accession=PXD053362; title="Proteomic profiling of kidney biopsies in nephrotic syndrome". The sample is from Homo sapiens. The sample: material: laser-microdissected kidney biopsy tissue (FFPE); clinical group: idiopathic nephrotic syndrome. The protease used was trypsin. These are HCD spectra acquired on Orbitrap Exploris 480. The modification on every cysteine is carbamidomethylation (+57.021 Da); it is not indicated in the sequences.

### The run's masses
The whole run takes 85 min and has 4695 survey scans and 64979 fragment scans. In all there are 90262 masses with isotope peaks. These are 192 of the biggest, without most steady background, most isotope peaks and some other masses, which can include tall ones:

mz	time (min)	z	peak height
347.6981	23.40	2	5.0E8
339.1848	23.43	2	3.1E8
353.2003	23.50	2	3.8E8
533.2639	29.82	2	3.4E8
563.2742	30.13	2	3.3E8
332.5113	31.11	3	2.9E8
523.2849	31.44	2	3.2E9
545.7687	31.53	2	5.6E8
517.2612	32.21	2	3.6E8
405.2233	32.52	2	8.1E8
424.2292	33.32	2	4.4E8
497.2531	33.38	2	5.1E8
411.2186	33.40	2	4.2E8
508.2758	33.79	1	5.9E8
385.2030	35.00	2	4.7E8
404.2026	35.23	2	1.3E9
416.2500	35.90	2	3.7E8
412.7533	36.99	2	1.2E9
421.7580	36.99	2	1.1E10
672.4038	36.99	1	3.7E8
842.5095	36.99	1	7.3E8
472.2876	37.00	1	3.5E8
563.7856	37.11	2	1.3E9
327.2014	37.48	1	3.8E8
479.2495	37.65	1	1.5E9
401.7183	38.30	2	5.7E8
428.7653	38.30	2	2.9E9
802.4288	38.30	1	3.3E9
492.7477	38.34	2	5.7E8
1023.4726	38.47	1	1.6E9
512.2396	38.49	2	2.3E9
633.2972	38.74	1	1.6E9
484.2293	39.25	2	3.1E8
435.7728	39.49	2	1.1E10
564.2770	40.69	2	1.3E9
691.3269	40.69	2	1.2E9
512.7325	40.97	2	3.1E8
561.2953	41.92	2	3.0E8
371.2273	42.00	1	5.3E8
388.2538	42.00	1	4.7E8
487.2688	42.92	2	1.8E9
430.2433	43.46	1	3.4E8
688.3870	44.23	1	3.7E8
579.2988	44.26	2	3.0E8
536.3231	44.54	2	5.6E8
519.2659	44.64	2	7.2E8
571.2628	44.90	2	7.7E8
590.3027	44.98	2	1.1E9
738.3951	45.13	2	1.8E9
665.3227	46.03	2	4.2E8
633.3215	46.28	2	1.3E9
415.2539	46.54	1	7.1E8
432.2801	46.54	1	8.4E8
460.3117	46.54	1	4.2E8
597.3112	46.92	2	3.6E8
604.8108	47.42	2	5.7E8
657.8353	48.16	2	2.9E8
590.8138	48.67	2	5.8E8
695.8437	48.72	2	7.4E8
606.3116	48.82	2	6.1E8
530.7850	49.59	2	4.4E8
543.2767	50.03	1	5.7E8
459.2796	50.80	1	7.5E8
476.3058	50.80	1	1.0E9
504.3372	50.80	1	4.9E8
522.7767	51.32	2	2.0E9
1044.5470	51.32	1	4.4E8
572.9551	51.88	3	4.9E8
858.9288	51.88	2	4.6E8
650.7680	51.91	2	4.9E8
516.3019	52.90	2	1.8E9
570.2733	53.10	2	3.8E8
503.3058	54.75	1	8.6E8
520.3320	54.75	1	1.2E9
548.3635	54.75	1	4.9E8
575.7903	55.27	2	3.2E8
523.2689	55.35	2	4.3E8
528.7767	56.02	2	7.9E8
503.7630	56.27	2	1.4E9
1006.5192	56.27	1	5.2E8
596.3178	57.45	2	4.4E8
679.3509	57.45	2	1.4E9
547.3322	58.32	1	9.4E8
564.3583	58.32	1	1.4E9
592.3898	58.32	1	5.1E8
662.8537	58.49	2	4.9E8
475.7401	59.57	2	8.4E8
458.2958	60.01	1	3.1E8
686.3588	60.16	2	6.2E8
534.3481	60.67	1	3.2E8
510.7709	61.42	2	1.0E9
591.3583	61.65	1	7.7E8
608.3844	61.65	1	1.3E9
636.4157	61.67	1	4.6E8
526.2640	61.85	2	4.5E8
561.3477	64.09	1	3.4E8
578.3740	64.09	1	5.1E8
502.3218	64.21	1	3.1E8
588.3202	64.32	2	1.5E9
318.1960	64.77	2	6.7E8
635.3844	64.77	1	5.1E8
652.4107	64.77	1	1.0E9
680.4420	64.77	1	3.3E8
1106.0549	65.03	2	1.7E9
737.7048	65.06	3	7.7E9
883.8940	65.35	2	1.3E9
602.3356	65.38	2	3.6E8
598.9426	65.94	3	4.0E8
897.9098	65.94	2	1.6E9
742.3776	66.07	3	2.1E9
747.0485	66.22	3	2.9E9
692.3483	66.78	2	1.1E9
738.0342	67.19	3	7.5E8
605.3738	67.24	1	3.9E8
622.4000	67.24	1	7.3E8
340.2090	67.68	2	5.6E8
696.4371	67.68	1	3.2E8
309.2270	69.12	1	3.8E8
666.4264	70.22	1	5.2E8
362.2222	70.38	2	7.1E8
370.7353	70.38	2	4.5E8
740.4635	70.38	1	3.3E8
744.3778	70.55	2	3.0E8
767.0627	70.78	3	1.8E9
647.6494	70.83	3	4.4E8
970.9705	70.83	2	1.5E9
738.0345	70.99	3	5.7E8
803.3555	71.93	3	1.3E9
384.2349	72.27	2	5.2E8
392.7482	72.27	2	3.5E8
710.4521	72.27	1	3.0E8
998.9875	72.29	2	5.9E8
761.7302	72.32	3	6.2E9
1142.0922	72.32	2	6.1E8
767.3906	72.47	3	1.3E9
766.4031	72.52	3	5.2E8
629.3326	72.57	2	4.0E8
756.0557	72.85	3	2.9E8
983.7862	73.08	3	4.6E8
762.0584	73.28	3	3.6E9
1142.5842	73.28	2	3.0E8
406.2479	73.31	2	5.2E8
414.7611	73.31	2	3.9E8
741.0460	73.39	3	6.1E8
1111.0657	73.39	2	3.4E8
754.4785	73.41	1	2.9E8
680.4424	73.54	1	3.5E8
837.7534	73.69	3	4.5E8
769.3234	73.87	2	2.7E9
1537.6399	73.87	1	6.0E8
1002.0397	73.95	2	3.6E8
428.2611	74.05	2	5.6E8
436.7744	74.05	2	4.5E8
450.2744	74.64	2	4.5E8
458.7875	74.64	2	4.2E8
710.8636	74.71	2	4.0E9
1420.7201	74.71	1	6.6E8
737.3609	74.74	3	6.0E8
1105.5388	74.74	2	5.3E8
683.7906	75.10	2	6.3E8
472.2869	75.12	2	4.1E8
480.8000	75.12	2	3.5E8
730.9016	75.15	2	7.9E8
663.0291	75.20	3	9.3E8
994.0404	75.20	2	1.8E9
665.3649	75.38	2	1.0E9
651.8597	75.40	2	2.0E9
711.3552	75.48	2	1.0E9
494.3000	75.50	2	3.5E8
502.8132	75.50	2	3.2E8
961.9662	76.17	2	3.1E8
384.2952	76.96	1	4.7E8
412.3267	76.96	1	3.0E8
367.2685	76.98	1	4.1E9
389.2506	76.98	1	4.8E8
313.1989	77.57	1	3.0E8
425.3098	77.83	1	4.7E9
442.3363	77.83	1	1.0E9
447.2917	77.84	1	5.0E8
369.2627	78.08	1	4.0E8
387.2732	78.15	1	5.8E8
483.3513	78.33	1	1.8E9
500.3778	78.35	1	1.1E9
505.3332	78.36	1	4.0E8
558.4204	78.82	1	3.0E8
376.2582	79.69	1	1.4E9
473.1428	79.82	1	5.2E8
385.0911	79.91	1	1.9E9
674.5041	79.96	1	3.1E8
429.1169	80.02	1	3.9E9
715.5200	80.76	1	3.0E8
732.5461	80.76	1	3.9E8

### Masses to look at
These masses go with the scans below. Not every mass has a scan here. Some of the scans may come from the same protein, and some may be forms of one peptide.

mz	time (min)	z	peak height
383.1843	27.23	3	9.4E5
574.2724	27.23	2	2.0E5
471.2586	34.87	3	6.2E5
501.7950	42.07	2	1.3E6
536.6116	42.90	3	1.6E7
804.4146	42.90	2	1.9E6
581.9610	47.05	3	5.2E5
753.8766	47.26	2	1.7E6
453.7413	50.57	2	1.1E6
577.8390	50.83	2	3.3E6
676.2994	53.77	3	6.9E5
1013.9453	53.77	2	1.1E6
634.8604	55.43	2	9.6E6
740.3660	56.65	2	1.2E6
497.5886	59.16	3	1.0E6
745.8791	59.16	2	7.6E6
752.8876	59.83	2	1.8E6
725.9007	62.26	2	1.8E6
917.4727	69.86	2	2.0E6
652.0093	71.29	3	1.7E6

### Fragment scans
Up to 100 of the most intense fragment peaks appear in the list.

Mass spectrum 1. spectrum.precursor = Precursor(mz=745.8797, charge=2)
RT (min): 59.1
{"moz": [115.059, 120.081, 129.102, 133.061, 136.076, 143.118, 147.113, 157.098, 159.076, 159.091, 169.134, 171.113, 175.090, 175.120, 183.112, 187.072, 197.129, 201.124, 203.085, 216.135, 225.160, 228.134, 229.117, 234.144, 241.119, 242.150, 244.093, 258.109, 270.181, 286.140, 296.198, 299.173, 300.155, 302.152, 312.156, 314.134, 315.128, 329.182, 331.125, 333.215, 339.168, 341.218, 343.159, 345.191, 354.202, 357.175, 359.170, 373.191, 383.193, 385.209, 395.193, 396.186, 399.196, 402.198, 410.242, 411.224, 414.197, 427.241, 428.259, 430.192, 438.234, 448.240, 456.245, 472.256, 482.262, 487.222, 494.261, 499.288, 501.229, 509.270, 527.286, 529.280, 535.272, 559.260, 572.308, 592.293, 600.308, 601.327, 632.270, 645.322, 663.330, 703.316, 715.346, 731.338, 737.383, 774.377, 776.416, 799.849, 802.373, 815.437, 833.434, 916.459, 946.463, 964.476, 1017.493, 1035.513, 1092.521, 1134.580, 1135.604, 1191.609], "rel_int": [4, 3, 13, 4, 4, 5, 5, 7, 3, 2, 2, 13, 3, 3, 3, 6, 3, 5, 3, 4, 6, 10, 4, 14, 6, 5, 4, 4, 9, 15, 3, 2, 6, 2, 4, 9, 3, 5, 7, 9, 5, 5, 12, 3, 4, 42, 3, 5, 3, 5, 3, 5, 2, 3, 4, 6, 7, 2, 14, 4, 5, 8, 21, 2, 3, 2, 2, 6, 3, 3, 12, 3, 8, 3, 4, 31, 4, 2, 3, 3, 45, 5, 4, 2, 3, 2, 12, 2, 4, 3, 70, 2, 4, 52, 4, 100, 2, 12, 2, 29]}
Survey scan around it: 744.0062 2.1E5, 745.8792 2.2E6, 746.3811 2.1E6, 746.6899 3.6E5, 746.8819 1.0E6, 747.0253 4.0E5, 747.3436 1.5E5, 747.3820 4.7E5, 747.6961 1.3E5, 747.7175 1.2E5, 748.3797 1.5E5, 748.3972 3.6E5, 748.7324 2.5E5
Top hit: ADIGVAMGIAGSDVSK (near certain, 99%)
Source protein: Sodium/potassium-transporting ATPase subunit alpha-1 (ATP1A1, P05023) (or a close relative)
Peak identities: y(1) (147.11), y(2) (234.14), y(3) (333.22), y(4) (448.24), y(5) (535.27), y(6) (592.29), y(7) (663.33), y(8) (776.42), y(9) (833.43), y(10) (964.48), y(11) (1035.51), y(12) (1134.58), y(13) (1191.61), b(2) (187.07), b(3) (300.16), b(4) (357.18), b(5) (456.25), b(6) (527.29), b(8) (715.35), y(1)-H2O (129.10), y(2)-H2O (216.14), y(7)-H2O (645.32), y(10)-H2O (946.46), b(4)-H2O (339.17), b(5)-H2O (438.23), b(6)-H2O (509.27), a(2) (159.08), a(4) (329.18), a(6) (499.29), IG-CO internal (143.12), GV internal (157.10), IG internal (171.11), AM-CO internal (175.09), DI-CO internal (201.12), AM internal (203.09), GVA internal (228.13), DI internal (229.12), GIA internal (242.15), IGV internal (270.18), DIG internal (286.14), GIAG internal (299.17), VAM internal (302.15), AGSD internal (331.13), IGVA internal (341.22), AMGI internal (373.19), DIGV internal (385.21)

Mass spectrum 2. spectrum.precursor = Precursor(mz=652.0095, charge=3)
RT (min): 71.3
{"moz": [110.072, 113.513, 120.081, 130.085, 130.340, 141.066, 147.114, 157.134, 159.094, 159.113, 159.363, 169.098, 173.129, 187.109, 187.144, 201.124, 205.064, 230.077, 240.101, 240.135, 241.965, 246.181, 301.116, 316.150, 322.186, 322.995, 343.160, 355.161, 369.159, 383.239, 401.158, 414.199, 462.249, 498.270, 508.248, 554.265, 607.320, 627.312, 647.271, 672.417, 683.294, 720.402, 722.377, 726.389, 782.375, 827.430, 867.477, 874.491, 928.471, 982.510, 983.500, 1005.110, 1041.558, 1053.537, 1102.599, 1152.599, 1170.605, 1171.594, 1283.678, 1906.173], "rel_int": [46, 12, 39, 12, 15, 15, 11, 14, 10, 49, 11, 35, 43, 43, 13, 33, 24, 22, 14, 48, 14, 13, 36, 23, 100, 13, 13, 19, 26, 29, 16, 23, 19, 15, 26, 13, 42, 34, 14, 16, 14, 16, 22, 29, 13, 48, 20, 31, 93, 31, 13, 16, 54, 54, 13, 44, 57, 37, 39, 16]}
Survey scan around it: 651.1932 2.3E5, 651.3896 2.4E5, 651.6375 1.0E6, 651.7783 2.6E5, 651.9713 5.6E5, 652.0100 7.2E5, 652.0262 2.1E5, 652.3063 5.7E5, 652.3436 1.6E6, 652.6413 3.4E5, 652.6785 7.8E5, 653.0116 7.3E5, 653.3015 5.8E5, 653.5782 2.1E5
Top hit: VSALDNALELTTVEDHVK (near certain, 99%)
Source protein: Solute carrier family 12 member 1 (SLC12A1, Q13621)
Peak identities: y(1) (147.11), y(2) (246.18), y(3) (383.24), y(4) (498.27), y(5) (627.31), y(6) (726.39), y(7) (827.43), y(8) (928.47), y(9) (1041.56), y(10) (1170.61), y(11) (1283.68), b(2) (187.11), y(1)-NH3 (130.09), y(10)-H2O (1152.60), b(2)-H2O (169.10), b(3)-H2O (240.14), a(2) (159.11), TV-CO internal (173.13), TV internal (201.12), DN internal (230.08), DNA internal (301.12), LDN internal (343.16), ALDN internal (414.20), imm(H) (110.07)

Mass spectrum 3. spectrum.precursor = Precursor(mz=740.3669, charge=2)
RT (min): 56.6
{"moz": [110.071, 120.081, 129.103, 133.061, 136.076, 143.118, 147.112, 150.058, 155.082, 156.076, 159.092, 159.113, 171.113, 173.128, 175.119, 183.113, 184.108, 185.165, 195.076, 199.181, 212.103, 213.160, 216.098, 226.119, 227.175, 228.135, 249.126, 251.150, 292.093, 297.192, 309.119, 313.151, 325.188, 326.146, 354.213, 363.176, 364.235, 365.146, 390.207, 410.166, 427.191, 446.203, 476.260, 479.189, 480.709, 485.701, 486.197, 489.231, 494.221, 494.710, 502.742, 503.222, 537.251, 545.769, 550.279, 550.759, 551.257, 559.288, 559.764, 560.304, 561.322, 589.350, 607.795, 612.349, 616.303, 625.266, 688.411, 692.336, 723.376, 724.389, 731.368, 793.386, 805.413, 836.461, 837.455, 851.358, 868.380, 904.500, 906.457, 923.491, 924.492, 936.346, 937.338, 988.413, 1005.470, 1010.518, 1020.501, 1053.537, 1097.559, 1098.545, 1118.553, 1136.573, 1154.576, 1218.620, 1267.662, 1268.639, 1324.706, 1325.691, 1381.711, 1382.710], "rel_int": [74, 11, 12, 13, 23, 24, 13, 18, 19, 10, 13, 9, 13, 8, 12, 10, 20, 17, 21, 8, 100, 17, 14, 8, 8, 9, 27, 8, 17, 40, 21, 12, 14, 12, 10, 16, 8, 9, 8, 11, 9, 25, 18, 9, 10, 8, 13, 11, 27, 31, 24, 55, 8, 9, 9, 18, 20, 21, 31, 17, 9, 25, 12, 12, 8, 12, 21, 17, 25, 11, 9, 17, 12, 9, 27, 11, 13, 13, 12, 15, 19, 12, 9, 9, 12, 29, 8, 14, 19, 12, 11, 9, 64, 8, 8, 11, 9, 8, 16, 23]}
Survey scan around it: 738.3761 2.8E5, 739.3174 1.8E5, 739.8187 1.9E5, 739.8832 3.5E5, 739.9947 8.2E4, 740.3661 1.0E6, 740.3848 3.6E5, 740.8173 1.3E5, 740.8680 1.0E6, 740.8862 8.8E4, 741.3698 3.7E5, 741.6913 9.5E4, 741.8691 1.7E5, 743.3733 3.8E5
Top hit: NPNTSEPQHLLVM (near certain, 99%)
Source protein: Sodium/potassium-transporting ATPase subunit alpha-1 (ATP1A1, P05023)
Peak identities: y(1) (150.06), y(2) (249.13), y(5) (612.35), y(7) (837.46), y(9) (1053.54), y(10) (1154.58), y(11) (1268.64), b(2) (212.10), b(3) (326.15), b(4) (427.19), b(8) (868.38), b(9)++ (503.22), b(10)++ (559.76), b(11)++ (616.30), y(6)-NH3 (723.38), y(10)-H2O (1136.57), b(2)-NH3 (195.08), b(3)-NH3 (309.12), b(4)-NH3 (410.17), b(6)-H2O (625.27), b(8)-NH3 (851.36), b(9)-NH3 (988.41), b(9)-H2O++ (494.22), b(9)-NH3++ (494.71), b(10)-H2O++ (550.76), b(10)-NH3++ (551.26), b(11)-NH3++ (607.80), a(2) (184.11), precursor-H2O++ (731.37), LV-CO internal (185.17), LL-CO internal (199.18), LV internal (213.16), NT internal (216.10), PQ internal (226.12), LL internal (227.18), HL internal (251.15), PNT internal (313.15), PQH internal (363.18), HLL internal (364.24), PQHL internal (476.26), PQHLLV internal (688.41), imm(H) (110.07)

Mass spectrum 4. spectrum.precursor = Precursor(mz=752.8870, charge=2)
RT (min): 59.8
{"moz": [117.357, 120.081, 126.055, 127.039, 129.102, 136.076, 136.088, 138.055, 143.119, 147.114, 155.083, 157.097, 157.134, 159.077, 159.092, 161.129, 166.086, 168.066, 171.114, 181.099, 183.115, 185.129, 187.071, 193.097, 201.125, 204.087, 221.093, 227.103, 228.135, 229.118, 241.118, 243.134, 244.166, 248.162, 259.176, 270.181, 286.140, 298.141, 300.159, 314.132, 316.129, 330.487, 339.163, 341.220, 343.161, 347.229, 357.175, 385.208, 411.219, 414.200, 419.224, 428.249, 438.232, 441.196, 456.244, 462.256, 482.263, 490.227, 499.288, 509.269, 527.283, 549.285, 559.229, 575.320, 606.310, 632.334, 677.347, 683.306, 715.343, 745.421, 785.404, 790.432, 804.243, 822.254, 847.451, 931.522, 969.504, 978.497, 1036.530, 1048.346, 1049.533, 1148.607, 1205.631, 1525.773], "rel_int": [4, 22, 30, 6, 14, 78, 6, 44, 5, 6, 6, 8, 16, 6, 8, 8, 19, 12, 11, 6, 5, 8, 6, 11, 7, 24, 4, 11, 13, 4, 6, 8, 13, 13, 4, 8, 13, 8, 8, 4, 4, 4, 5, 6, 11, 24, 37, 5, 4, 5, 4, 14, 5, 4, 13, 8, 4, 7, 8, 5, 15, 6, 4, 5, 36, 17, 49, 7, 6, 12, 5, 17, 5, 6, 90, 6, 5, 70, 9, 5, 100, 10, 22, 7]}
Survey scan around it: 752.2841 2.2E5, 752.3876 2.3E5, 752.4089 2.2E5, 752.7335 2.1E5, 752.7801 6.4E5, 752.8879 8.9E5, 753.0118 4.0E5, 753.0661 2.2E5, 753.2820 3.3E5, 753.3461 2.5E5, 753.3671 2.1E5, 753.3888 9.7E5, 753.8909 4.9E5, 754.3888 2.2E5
Top hit: no confident match

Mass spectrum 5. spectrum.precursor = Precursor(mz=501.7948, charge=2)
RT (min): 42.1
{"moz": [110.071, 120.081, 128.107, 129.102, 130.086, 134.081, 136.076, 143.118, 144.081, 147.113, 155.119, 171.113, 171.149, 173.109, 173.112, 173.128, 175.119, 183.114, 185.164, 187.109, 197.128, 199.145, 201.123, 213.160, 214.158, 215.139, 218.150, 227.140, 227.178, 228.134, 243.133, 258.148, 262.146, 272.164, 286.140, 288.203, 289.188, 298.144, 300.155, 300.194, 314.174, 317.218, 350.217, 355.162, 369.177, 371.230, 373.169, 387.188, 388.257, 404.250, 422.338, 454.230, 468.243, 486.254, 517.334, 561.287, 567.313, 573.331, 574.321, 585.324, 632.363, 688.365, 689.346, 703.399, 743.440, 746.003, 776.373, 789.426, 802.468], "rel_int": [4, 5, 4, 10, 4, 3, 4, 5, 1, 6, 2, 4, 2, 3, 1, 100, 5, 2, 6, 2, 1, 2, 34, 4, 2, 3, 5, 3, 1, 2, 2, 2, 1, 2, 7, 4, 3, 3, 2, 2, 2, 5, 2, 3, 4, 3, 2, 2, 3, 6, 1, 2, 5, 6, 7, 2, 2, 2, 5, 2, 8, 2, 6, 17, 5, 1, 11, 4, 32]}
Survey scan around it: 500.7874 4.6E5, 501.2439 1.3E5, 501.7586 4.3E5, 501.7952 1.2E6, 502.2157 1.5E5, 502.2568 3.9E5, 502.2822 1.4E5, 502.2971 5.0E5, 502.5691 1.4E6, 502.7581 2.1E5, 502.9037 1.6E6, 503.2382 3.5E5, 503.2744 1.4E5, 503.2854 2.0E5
Top hit: TVVADISVAK (near certain, 99%)
Source protein: Alcohol dehydrogenase class-3 (ADH5, P11766)
Peak identities: y(1) (147.11), y(2) (218.15), y(3) (317.22), y(4) (404.25), y(5) (517.33), y(6) (632.36), y(7) (703.40), y(8) (802.47), b(2) (201.12), b(3) (300.19), b(4) (371.23), b(5) (486.25), y(1)-H2O (129.10), y(1)-NH3 (130.09), b(2)-H2O (183.11), b(5)-H2O (468.24), a(2) (173.13), VA-CO internal (143.12), VA internal (171.11), VV-CO internal (171.15), SV internal (187.11), VV internal (199.15), VAD internal (286.14), ADI internal (300.16), ADIS internal (387.19)

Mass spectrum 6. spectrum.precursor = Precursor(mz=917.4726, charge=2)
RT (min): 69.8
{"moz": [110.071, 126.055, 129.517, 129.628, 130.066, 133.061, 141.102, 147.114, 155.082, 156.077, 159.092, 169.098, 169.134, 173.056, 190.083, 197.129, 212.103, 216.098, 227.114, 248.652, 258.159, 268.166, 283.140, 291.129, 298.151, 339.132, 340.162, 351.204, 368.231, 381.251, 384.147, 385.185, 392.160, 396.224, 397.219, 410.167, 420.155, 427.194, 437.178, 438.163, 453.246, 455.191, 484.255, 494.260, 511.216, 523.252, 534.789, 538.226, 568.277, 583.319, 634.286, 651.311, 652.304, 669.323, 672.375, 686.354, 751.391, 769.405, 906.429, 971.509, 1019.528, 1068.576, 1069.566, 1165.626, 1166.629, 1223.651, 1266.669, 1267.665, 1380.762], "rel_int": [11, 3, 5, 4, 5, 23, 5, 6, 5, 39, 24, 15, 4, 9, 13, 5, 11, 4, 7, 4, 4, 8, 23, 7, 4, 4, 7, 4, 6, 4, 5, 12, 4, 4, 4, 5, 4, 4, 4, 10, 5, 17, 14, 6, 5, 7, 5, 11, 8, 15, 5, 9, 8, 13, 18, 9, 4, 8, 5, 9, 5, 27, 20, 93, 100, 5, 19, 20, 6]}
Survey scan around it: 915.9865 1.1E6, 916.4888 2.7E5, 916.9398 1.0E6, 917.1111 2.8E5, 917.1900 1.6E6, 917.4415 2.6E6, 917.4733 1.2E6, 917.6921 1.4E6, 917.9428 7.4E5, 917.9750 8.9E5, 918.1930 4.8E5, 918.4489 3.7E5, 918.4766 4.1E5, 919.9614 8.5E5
Top hit: DGPNALTPPPTTPEWIK (near certain, 99%)
Source protein: Sodium/potassium-transporting ATPase subunit alpha-1 (ATP1A1, P05023)
Peak identities: y(1) (147.11), y(5) (672.38), y(9) (1068.58), y(9)++ (534.79), y(10) (1165.63), y(10)++ (583.32), y(11) (1266.67), b(2) (173.06), b(4) (384.15), b(5) (455.19), b(6) (568.28), b(7) (669.32), b(5)-H2O (437.18), b(5)-NH3 (438.16), b(7)-H2O (651.31), b(7)-NH3 (652.30), a(5) (427.19), PNA internal (283.14), GPNA internal (340.16), PNAL internal (396.22), PPPTT internal (494.26), imm(W) (159.09), y(10) isotope (1166.63), y(11) isotope (1267.67)

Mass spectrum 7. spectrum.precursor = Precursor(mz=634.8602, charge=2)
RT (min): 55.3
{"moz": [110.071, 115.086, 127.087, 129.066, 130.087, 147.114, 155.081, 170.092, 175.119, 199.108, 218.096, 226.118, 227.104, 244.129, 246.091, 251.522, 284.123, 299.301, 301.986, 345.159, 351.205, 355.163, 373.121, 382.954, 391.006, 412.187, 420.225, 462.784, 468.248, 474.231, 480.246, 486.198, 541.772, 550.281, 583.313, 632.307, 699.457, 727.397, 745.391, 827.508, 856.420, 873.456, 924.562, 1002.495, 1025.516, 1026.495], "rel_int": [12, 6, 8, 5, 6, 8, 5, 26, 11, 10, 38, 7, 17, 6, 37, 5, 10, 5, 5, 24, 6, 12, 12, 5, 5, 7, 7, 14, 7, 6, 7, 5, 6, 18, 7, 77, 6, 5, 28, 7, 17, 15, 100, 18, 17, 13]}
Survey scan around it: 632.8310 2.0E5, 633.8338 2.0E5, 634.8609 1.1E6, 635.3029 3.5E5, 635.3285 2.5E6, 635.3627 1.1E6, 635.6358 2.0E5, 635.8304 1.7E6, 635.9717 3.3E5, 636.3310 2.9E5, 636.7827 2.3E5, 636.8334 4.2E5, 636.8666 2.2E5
Top hit: NMVPQQALVIR (near certain, 98%)
Source protein: Sodium/potassium-transporting ATPase subunit alpha-1 (ATP1A1, P05023) (or a close relative)
Peak identities: y(1) (175.12), y(6) (699.46), y(7) (827.51), y(8) (924.56), y(8)++ (462.78), b(2) (246.09), b(3) (345.16), a(2) (218.10)

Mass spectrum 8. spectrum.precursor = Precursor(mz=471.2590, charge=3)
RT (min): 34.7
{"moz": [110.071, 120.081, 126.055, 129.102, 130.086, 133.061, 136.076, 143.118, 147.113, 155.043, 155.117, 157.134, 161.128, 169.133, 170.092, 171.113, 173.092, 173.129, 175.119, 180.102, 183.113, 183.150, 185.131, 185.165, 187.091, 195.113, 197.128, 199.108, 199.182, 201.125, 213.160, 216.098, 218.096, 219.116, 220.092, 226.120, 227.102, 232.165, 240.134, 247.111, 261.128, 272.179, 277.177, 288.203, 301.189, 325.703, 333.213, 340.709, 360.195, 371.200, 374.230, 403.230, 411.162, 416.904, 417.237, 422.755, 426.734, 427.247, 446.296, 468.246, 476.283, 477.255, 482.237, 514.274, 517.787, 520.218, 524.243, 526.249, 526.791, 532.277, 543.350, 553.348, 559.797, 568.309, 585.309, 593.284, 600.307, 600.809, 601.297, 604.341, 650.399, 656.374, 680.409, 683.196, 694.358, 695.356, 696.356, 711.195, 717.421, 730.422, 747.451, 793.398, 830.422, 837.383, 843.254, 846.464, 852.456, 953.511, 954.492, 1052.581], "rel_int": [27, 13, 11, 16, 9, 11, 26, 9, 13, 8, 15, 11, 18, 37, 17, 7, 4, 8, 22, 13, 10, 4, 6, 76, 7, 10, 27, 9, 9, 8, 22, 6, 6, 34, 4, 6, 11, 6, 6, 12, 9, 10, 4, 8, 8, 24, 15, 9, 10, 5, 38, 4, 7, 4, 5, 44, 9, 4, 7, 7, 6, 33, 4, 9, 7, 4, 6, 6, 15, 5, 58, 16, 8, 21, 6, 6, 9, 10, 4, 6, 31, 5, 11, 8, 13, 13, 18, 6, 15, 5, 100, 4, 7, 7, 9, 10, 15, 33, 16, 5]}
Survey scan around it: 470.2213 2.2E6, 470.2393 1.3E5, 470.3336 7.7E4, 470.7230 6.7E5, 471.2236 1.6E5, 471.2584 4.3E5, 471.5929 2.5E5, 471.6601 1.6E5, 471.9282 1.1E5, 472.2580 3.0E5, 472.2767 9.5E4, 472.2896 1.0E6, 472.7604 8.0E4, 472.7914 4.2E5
Top hit: no peptide assigned

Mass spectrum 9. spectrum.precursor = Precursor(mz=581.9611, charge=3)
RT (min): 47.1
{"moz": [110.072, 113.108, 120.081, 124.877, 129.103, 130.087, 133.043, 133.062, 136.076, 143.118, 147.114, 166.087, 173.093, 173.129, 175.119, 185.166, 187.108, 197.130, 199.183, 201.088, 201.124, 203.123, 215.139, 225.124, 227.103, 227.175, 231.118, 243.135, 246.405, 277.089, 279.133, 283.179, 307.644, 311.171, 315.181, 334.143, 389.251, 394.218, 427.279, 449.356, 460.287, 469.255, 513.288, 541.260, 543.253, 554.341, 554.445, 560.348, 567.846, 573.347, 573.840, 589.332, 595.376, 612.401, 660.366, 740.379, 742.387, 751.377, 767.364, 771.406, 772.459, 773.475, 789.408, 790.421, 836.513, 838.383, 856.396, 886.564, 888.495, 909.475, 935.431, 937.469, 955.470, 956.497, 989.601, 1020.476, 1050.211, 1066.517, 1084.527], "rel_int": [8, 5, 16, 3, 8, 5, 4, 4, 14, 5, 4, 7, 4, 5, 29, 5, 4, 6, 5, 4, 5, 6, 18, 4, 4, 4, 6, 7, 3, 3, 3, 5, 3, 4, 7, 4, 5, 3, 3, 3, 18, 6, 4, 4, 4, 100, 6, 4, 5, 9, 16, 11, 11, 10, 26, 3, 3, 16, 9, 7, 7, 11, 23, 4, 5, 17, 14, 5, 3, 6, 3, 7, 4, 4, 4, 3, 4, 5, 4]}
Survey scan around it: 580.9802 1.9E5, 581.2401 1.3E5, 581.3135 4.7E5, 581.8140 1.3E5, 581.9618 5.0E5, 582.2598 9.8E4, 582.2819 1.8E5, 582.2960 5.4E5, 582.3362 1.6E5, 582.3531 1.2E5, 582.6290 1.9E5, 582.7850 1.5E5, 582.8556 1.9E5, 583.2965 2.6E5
Top hit: ELCRPEAVEAEATLR (near certain, 99%)
Source protein: Dihydropyrimidinase (DPYS, Q14117)
Peak identities: y(1) (175.12), y(3) (389.25), y(4) (460.29), y(5) (589.33), y(6) (660.37), y(7) (789.41), y(8) (888.50), y(13)++ (751.38), b(2) (243.14), b(7) (856.40), b(8) (955.47), b(9) (1084.53), y(7)-H2O (771.41), b(2)-H2O (225.12), b(4)-H2O (541.26), b(6)-H2O (767.36), b(7)-H2O (838.38), b(8)-H2O (937.47), b(9)-H2O (1066.52), a(2) (215.14), imm(C(cam)) (133.04)

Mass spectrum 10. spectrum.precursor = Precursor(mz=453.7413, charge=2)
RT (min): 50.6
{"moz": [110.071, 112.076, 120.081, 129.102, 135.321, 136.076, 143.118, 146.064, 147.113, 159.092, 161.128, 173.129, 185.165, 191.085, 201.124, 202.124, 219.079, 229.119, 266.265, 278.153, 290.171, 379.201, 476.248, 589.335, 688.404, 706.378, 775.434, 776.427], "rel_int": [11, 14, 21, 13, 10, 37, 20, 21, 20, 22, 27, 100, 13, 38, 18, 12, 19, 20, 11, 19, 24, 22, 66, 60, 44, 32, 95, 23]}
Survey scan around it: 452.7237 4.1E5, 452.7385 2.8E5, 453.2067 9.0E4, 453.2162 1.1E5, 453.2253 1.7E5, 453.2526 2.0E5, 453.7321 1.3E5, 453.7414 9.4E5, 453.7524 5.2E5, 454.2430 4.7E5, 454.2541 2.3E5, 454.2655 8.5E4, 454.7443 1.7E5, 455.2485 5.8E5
Top hit: MSVIWE[+14.0157]K (likely, 80%) or MSVIWEK[+14.0157] (long shot, 5%)
Source protein: Dihydropyrimidinase (DPYS, Q14117)
Peak identities for the leading candidate: y(1) (147.11), y(2) (290.17), y(3) (476.25), y(4) (589.34), y(5) (688.40), y(6) (775.43), b(2) (219.08), y(1)-H2O (129.10), a(2) (191.09), imm(W) (159.09)

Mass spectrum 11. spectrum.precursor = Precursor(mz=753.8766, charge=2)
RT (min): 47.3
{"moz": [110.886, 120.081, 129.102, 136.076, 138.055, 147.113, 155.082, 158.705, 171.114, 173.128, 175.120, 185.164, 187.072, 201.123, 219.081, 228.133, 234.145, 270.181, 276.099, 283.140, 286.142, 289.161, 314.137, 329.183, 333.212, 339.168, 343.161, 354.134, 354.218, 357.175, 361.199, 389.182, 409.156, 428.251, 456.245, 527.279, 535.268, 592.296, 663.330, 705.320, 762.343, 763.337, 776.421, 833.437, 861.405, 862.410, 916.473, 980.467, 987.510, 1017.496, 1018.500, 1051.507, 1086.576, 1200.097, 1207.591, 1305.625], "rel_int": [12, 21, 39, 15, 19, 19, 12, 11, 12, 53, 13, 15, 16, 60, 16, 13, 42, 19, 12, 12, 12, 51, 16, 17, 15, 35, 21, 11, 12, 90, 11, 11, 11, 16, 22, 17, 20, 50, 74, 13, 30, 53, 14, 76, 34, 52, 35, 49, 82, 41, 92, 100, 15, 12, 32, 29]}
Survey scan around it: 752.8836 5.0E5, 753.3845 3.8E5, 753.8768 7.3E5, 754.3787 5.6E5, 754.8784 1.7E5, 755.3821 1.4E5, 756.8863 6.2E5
Compared with scan 1, this peptide measures about 15.99 Da heavier. Recurring here: scan 1's y(1), y(2), y(3), y(5), y(6), y(7), y(8) and y(9). Moved by the same mass: that scan's y(10) to 980.47, y(11) to 1051.51, y(13) to 1207.59.
Top hit: ADIGVAM[+15.9949]GIAGSDVSK (near certain, 99%)
Source protein: Sodium/potassium-transporting ATPase subunit alpha-1 (ATP1A1, P05023) (or a close relative)
Peak identities: y(1) (147.11), y(2) (234.15), y(3) (333.21), y(5) (535.27), y(6) (592.30), y(7) (663.33), y(8) (776.42), y(9) (833.44), y(10) (980.47), y(11) (1051.51), y(13) (1207.59), b(2) (187.07), b(4) (357.18), b(5) (456.25), b(6) (527.28), y(1)-H2O (129.10), y(10)-CH4SO (916.47), y(11)-CH4SO (987.51), y(12)-CH4SO (1086.58), b(4)-H2O (339.17), a(4) (329.18), a(5) (428.25), GVA internal (228.13), IGV internal (270.18), AM[+15.9949]G internal (276.10), DIG internal (286.14), AM[+15.9949]GI internal (389.18)

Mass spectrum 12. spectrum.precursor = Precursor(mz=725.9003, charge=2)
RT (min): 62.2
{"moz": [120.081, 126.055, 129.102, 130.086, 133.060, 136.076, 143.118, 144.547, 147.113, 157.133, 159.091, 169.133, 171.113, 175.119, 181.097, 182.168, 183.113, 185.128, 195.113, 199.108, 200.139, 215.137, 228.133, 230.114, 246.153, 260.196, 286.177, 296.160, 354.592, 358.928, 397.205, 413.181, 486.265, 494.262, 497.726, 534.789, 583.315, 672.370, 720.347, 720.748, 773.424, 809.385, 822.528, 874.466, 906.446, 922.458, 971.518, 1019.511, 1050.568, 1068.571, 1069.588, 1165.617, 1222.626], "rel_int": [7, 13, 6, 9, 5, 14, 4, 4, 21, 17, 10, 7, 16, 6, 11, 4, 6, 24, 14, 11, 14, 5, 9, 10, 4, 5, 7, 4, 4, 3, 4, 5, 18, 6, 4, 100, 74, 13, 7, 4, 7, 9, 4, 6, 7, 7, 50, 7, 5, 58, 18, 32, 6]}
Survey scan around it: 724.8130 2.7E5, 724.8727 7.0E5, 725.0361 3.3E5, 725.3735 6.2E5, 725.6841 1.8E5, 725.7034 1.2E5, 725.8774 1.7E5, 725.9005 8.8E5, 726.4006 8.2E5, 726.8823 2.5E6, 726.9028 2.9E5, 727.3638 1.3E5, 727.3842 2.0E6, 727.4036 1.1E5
Relative to scan 6, this peptide measures about 383.14 Da lighter. The peaks in common include that scan's y(1), y(5), y(9), y(9)++, y(10) and y(10)++. Moved by the same mass: that scan's b(6) to 185.13 (b(2) here), b(7) to 286.18 (b(3) here).
Top hit: ALTPPPTTPEWIK (near certain, 99%)
Source protein: Sodium/potassium-transporting ATPase subunit alpha-1 (ATP1A1, P05023)
Peak identities: y(1) (147.11), y(2) (260.20), y(5) (672.37), y(6) (773.42), y(7) (874.47), y(8) (971.52), y(8)++ (486.27), y(9) (1068.57), y(9)++ (534.79), y(10) (1165.62), y(10)++ (583.32), b(2) (185.13), b(3) (286.18), y(1)-H2O (129.10), y(1)-NH3 (130.09), y(9)-H2O (1050.57), a(2) (157.13), TP-CO internal (171.11), TP-H2O internal (181.10), PP internal (195.11), TP internal (199.11), LT internal (215.14), TPP internal (296.16), PPTT internal (397.21), PEW internal (413.18), PPPTT internal (494.26), imm(W) (159.09)

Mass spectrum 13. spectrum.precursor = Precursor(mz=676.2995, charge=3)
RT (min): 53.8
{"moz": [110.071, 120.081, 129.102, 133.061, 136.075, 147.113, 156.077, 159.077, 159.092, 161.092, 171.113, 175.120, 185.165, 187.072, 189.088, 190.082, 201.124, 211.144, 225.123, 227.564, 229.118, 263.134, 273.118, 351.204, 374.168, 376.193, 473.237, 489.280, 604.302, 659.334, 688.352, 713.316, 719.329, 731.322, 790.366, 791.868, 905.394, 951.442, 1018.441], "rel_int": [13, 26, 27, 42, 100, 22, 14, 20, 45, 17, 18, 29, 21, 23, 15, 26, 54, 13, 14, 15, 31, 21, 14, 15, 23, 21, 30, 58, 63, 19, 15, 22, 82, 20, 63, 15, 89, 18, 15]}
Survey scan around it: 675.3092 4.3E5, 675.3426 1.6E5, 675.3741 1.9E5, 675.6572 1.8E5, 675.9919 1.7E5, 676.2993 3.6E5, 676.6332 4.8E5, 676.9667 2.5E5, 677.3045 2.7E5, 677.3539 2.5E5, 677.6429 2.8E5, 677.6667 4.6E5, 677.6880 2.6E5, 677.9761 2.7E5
Top hit: TSGQVEEYDLDADDINSR (near certain, 99%)
Source protein: Aquaporin-1 (AQP1, P29972)
Peak identities: y(1) (175.12), y(3) (376.19), y(4) (489.28), y(5) (604.30), y(6) (719.33), y(7) (790.37), y(8) (905.39), y(12)++ (713.32), b(2) (189.09), b(4) (374.17), b(5) (473.24), b(7) (731.32), a(2) (161.09), DA-CO internal (159.08), DA internal (187.07), VE-CO internal (201.12), VE internal (229.12), SGQ internal (273.12), imm(Y) (136.08)

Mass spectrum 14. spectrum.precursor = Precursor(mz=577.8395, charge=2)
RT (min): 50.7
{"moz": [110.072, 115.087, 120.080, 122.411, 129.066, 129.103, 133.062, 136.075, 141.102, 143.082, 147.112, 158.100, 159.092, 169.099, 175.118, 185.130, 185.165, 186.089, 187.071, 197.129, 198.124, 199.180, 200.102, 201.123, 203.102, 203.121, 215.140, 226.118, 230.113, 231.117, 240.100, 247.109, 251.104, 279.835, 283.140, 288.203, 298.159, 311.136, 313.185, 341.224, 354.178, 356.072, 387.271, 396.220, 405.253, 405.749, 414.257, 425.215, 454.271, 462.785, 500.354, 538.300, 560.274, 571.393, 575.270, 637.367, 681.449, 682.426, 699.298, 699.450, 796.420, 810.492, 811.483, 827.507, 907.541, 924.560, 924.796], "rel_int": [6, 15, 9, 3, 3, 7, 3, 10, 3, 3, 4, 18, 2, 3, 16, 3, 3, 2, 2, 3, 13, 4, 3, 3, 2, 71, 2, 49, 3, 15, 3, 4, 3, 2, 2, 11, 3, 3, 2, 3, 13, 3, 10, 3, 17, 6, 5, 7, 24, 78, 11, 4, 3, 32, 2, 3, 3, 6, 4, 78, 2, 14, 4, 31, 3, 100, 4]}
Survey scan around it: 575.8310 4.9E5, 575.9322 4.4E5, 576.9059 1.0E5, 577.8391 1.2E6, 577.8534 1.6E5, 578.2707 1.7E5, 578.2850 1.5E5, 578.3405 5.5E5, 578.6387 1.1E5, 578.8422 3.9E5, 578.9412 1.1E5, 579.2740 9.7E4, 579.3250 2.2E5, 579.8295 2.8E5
Relative to scan 7, the neutral mass is about 114.04 Da lighter. Recurring here: that scan's y(1), y(6), y(7), y(8) and y(8)++. Shifted by that mass: that scan's b(3) to 231.12 (b(2) here).
Top hit: MVPQQALVIR (near certain, 99%)
Source protein: Sodium/potassium-transporting ATPase subunit alpha-1 (ATP1A1, P05023) (or a close relative)
Peak identities: y(1) (175.12), y(2) (288.20), y(3) (387.27), y(4) (500.35), y(5) (571.39), y(6) (699.45), y(7) (827.51), y(7)++ (414.26), y(8) (924.56), y(8)++ (462.79), b(2) (231.12), y(6)-NH3 (682.43), y(8)-NH3 (907.54), y(8)-NH3++ (454.27), a(2) (203.12), AL internal (185.13), VP internal (197.13), PQ-CO internal (198.12), QA internal (200.10), PQ internal (226.12), QAL internal (313.19), PQQ internal (354.18), PQQA internal (425.22), PQQAL internal (538.30), PQQALV internal (637.37)

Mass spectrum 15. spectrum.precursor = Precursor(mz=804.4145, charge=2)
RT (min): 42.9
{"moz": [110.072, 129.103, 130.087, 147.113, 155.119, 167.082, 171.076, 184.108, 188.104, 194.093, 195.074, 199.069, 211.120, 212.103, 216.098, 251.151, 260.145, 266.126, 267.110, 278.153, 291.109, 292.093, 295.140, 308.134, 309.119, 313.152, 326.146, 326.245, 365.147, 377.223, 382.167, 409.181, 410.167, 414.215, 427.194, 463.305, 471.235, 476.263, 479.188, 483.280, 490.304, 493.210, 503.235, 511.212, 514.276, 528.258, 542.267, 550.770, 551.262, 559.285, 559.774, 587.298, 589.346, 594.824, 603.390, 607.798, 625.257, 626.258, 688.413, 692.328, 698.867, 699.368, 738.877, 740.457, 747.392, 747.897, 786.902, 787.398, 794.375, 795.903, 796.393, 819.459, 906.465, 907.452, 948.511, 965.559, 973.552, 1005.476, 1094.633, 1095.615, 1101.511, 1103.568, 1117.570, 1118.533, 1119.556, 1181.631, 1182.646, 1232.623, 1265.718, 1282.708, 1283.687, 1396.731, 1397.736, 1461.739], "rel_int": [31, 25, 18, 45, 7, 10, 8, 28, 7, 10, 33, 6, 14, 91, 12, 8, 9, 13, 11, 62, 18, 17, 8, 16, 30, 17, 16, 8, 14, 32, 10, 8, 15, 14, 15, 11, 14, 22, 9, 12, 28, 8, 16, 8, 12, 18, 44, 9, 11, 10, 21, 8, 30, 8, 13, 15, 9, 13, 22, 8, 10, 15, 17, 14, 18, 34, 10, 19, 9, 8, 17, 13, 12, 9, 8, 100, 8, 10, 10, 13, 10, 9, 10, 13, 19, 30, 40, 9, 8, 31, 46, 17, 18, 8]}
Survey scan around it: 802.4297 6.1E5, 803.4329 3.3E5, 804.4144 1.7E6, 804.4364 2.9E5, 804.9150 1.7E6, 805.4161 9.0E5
Relative to scan 3, this peptide measures about 128.10 Da heavier. Shared peaks include scan 3's b(2), b(3), b(4) and b(10)++. Shifted by that mass: scan 3's y(1) to 278.15 (y(2) here), y(2) to 377.22 (y(3) here), y(5) to 740.46 (y(6) here), y(7) to 965.56 (y(8) here), y(9) to 1181.63 (y(10) here).
Top hit: NPNTSEPQHLLVMK (near certain, 99%)
Source protein: Sodium/potassium-transporting ATPase subunit alpha-1 (ATP1A1, P05023)
Peak identities: y(1) (147.11), y(2) (278.15), y(3) (377.22), y(4) (490.30), y(5) (603.39), y(6) (740.46), y(8) (965.56), y(8)++ (483.28), y(10) (1181.63), y(12) (1396.73), y(12)++ (698.87), y(13)++ (747.39), b(2) (212.10), b(3) (326.15), b(4) (427.19), b(10) (1118.53), b(10)++ (559.77), y(1)-H2O (129.10), y(1)-NH3 (130.09), y(2)-H2O (260.15), y(13)-NH3++ (738.88), b(2)-H2O (194.09), b(2)-NH3 (195.07), b(3)-H2O (308.13), b(3)-NH3 (309.12), b(4)-H2O (409.18), b(4)-NH3 (410.17), b(6)-H2O (625.26), b(10)-NH3 (1101.51), b(11)-NH3++ (607.80), a(2) (184.11), precursor-NH3++ (795.90), NT-CO internal (188.10), NT internal (216.10), HL internal (251.15), QH internal (266.13), PNT-H2O internal (295.14), PNT internal (313.15), LLV internal (326.25), HLLV internal (463.31), PQHL internal (476.26), PQHLL internal (589.35), PQHLLV internal (688.41), imm(H) (110.07), y(12)++ isotope (699.37), y(12) isotope (1397.74)

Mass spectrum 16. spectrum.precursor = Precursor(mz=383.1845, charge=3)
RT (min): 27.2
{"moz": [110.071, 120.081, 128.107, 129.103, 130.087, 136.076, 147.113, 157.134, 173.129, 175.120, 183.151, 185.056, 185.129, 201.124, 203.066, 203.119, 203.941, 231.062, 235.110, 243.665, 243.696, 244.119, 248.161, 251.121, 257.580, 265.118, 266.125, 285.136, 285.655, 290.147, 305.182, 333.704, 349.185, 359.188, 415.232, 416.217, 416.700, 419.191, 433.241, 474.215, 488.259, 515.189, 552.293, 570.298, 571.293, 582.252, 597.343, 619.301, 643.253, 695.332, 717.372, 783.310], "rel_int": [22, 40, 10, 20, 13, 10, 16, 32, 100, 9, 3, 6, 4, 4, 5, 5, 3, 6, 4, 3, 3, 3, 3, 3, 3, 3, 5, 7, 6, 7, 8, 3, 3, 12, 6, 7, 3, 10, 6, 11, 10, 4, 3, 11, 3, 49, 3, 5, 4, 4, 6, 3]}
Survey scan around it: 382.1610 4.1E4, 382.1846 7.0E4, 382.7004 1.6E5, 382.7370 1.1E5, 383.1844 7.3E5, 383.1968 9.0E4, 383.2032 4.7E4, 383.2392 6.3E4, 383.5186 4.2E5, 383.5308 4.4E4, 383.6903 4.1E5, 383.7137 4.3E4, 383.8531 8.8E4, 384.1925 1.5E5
Top hit: SIDDFHQGTK (near certain, 99%)
Source protein: Dihydropyrimidinase (DPYS, Q14117)
Peak identities: y(1) (147.11), y(2) (248.16), y(3) (305.18), y(4) (433.24), y(5) (570.30), y(5)++ (285.66), y(6) (717.37), y(6)++ (359.19), y(7)++ (416.70), y(8)++ (474.22), b(2) (201.12), y(1)-H2O (129.10), y(1)-NH3 (130.09), y(4)-H2O (415.23), y(4)-NH3 (416.22), y(5)-H2O (552.29), a(2) (173.13), DD-CO internal (203.07), DD internal (231.06), HQ internal (266.13), FH internal (285.14), DDFH internal (515.19), imm(H) (110.07), imm(F) (120.08)

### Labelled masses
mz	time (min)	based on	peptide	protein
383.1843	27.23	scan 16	SIDDFHQGTK	DPYS
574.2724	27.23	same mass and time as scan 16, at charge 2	SIDDFHQGTK	DPYS
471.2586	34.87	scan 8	unassigned	-
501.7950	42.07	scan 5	TVVADISVAK	ADH5
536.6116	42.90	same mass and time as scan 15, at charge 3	NPNTSEPQHLLVMK	ATP1A1
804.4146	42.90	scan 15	NPNTSEPQHLLVMK	ATP1A1
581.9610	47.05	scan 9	ELCRPEAVEAEATLR	DPYS
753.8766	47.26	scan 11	ADIGVAM[+15.9949]GIAGSDVSK	ATP1A1 (or a close relative)
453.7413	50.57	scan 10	MSVIWE[+14.0157]K (site uncertain)	DPYS
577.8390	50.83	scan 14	MVPQQALVIR	ATP1A1 (or a close relative)
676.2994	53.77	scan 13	TSGQVEEYDLDADDINSR	AQP1
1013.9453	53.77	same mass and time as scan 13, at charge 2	TSGQVEEYDLDADDINSR	AQP1
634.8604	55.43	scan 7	NMVPQQALVIR	ATP1A1 (or a close relative)
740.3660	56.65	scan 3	NPNTSEPQHLLVM	ATP1A1
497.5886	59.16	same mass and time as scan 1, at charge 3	ADIGVAMGIAGSDVSK	ATP1A1 (or a close relative)
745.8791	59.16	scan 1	ADIGVAMGIAGSDVSK	ATP1A1 (or a close relative)
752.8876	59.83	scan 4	unassigned	-
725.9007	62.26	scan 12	ALTPPPTTPEWIK	ATP1A1
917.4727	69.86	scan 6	DGPNALTPPPTTPEWIK	ATP1A1
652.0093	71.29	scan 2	VSALDNALELTTVEDHVK	SLC12A1

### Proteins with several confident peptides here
- Scans 1, 3, 6, 7, 11, 12, 14 and 15: 7 peptides of Sodium/potassium-transporting ATPase subunit alpha-1 (ATP1A1, P05023). These scans cover residues 75-91, 163-173, 495-508 and 728-743 of its 1023 residues. 3 of the peptides could also come from a close relative.
- Scans 9, 10 and 16: 3 peptides of Dihydropyrimidinase (DPYS, Q14117). These scans cover residues 79-88, 218-232 and 356-362 of its 519 residues.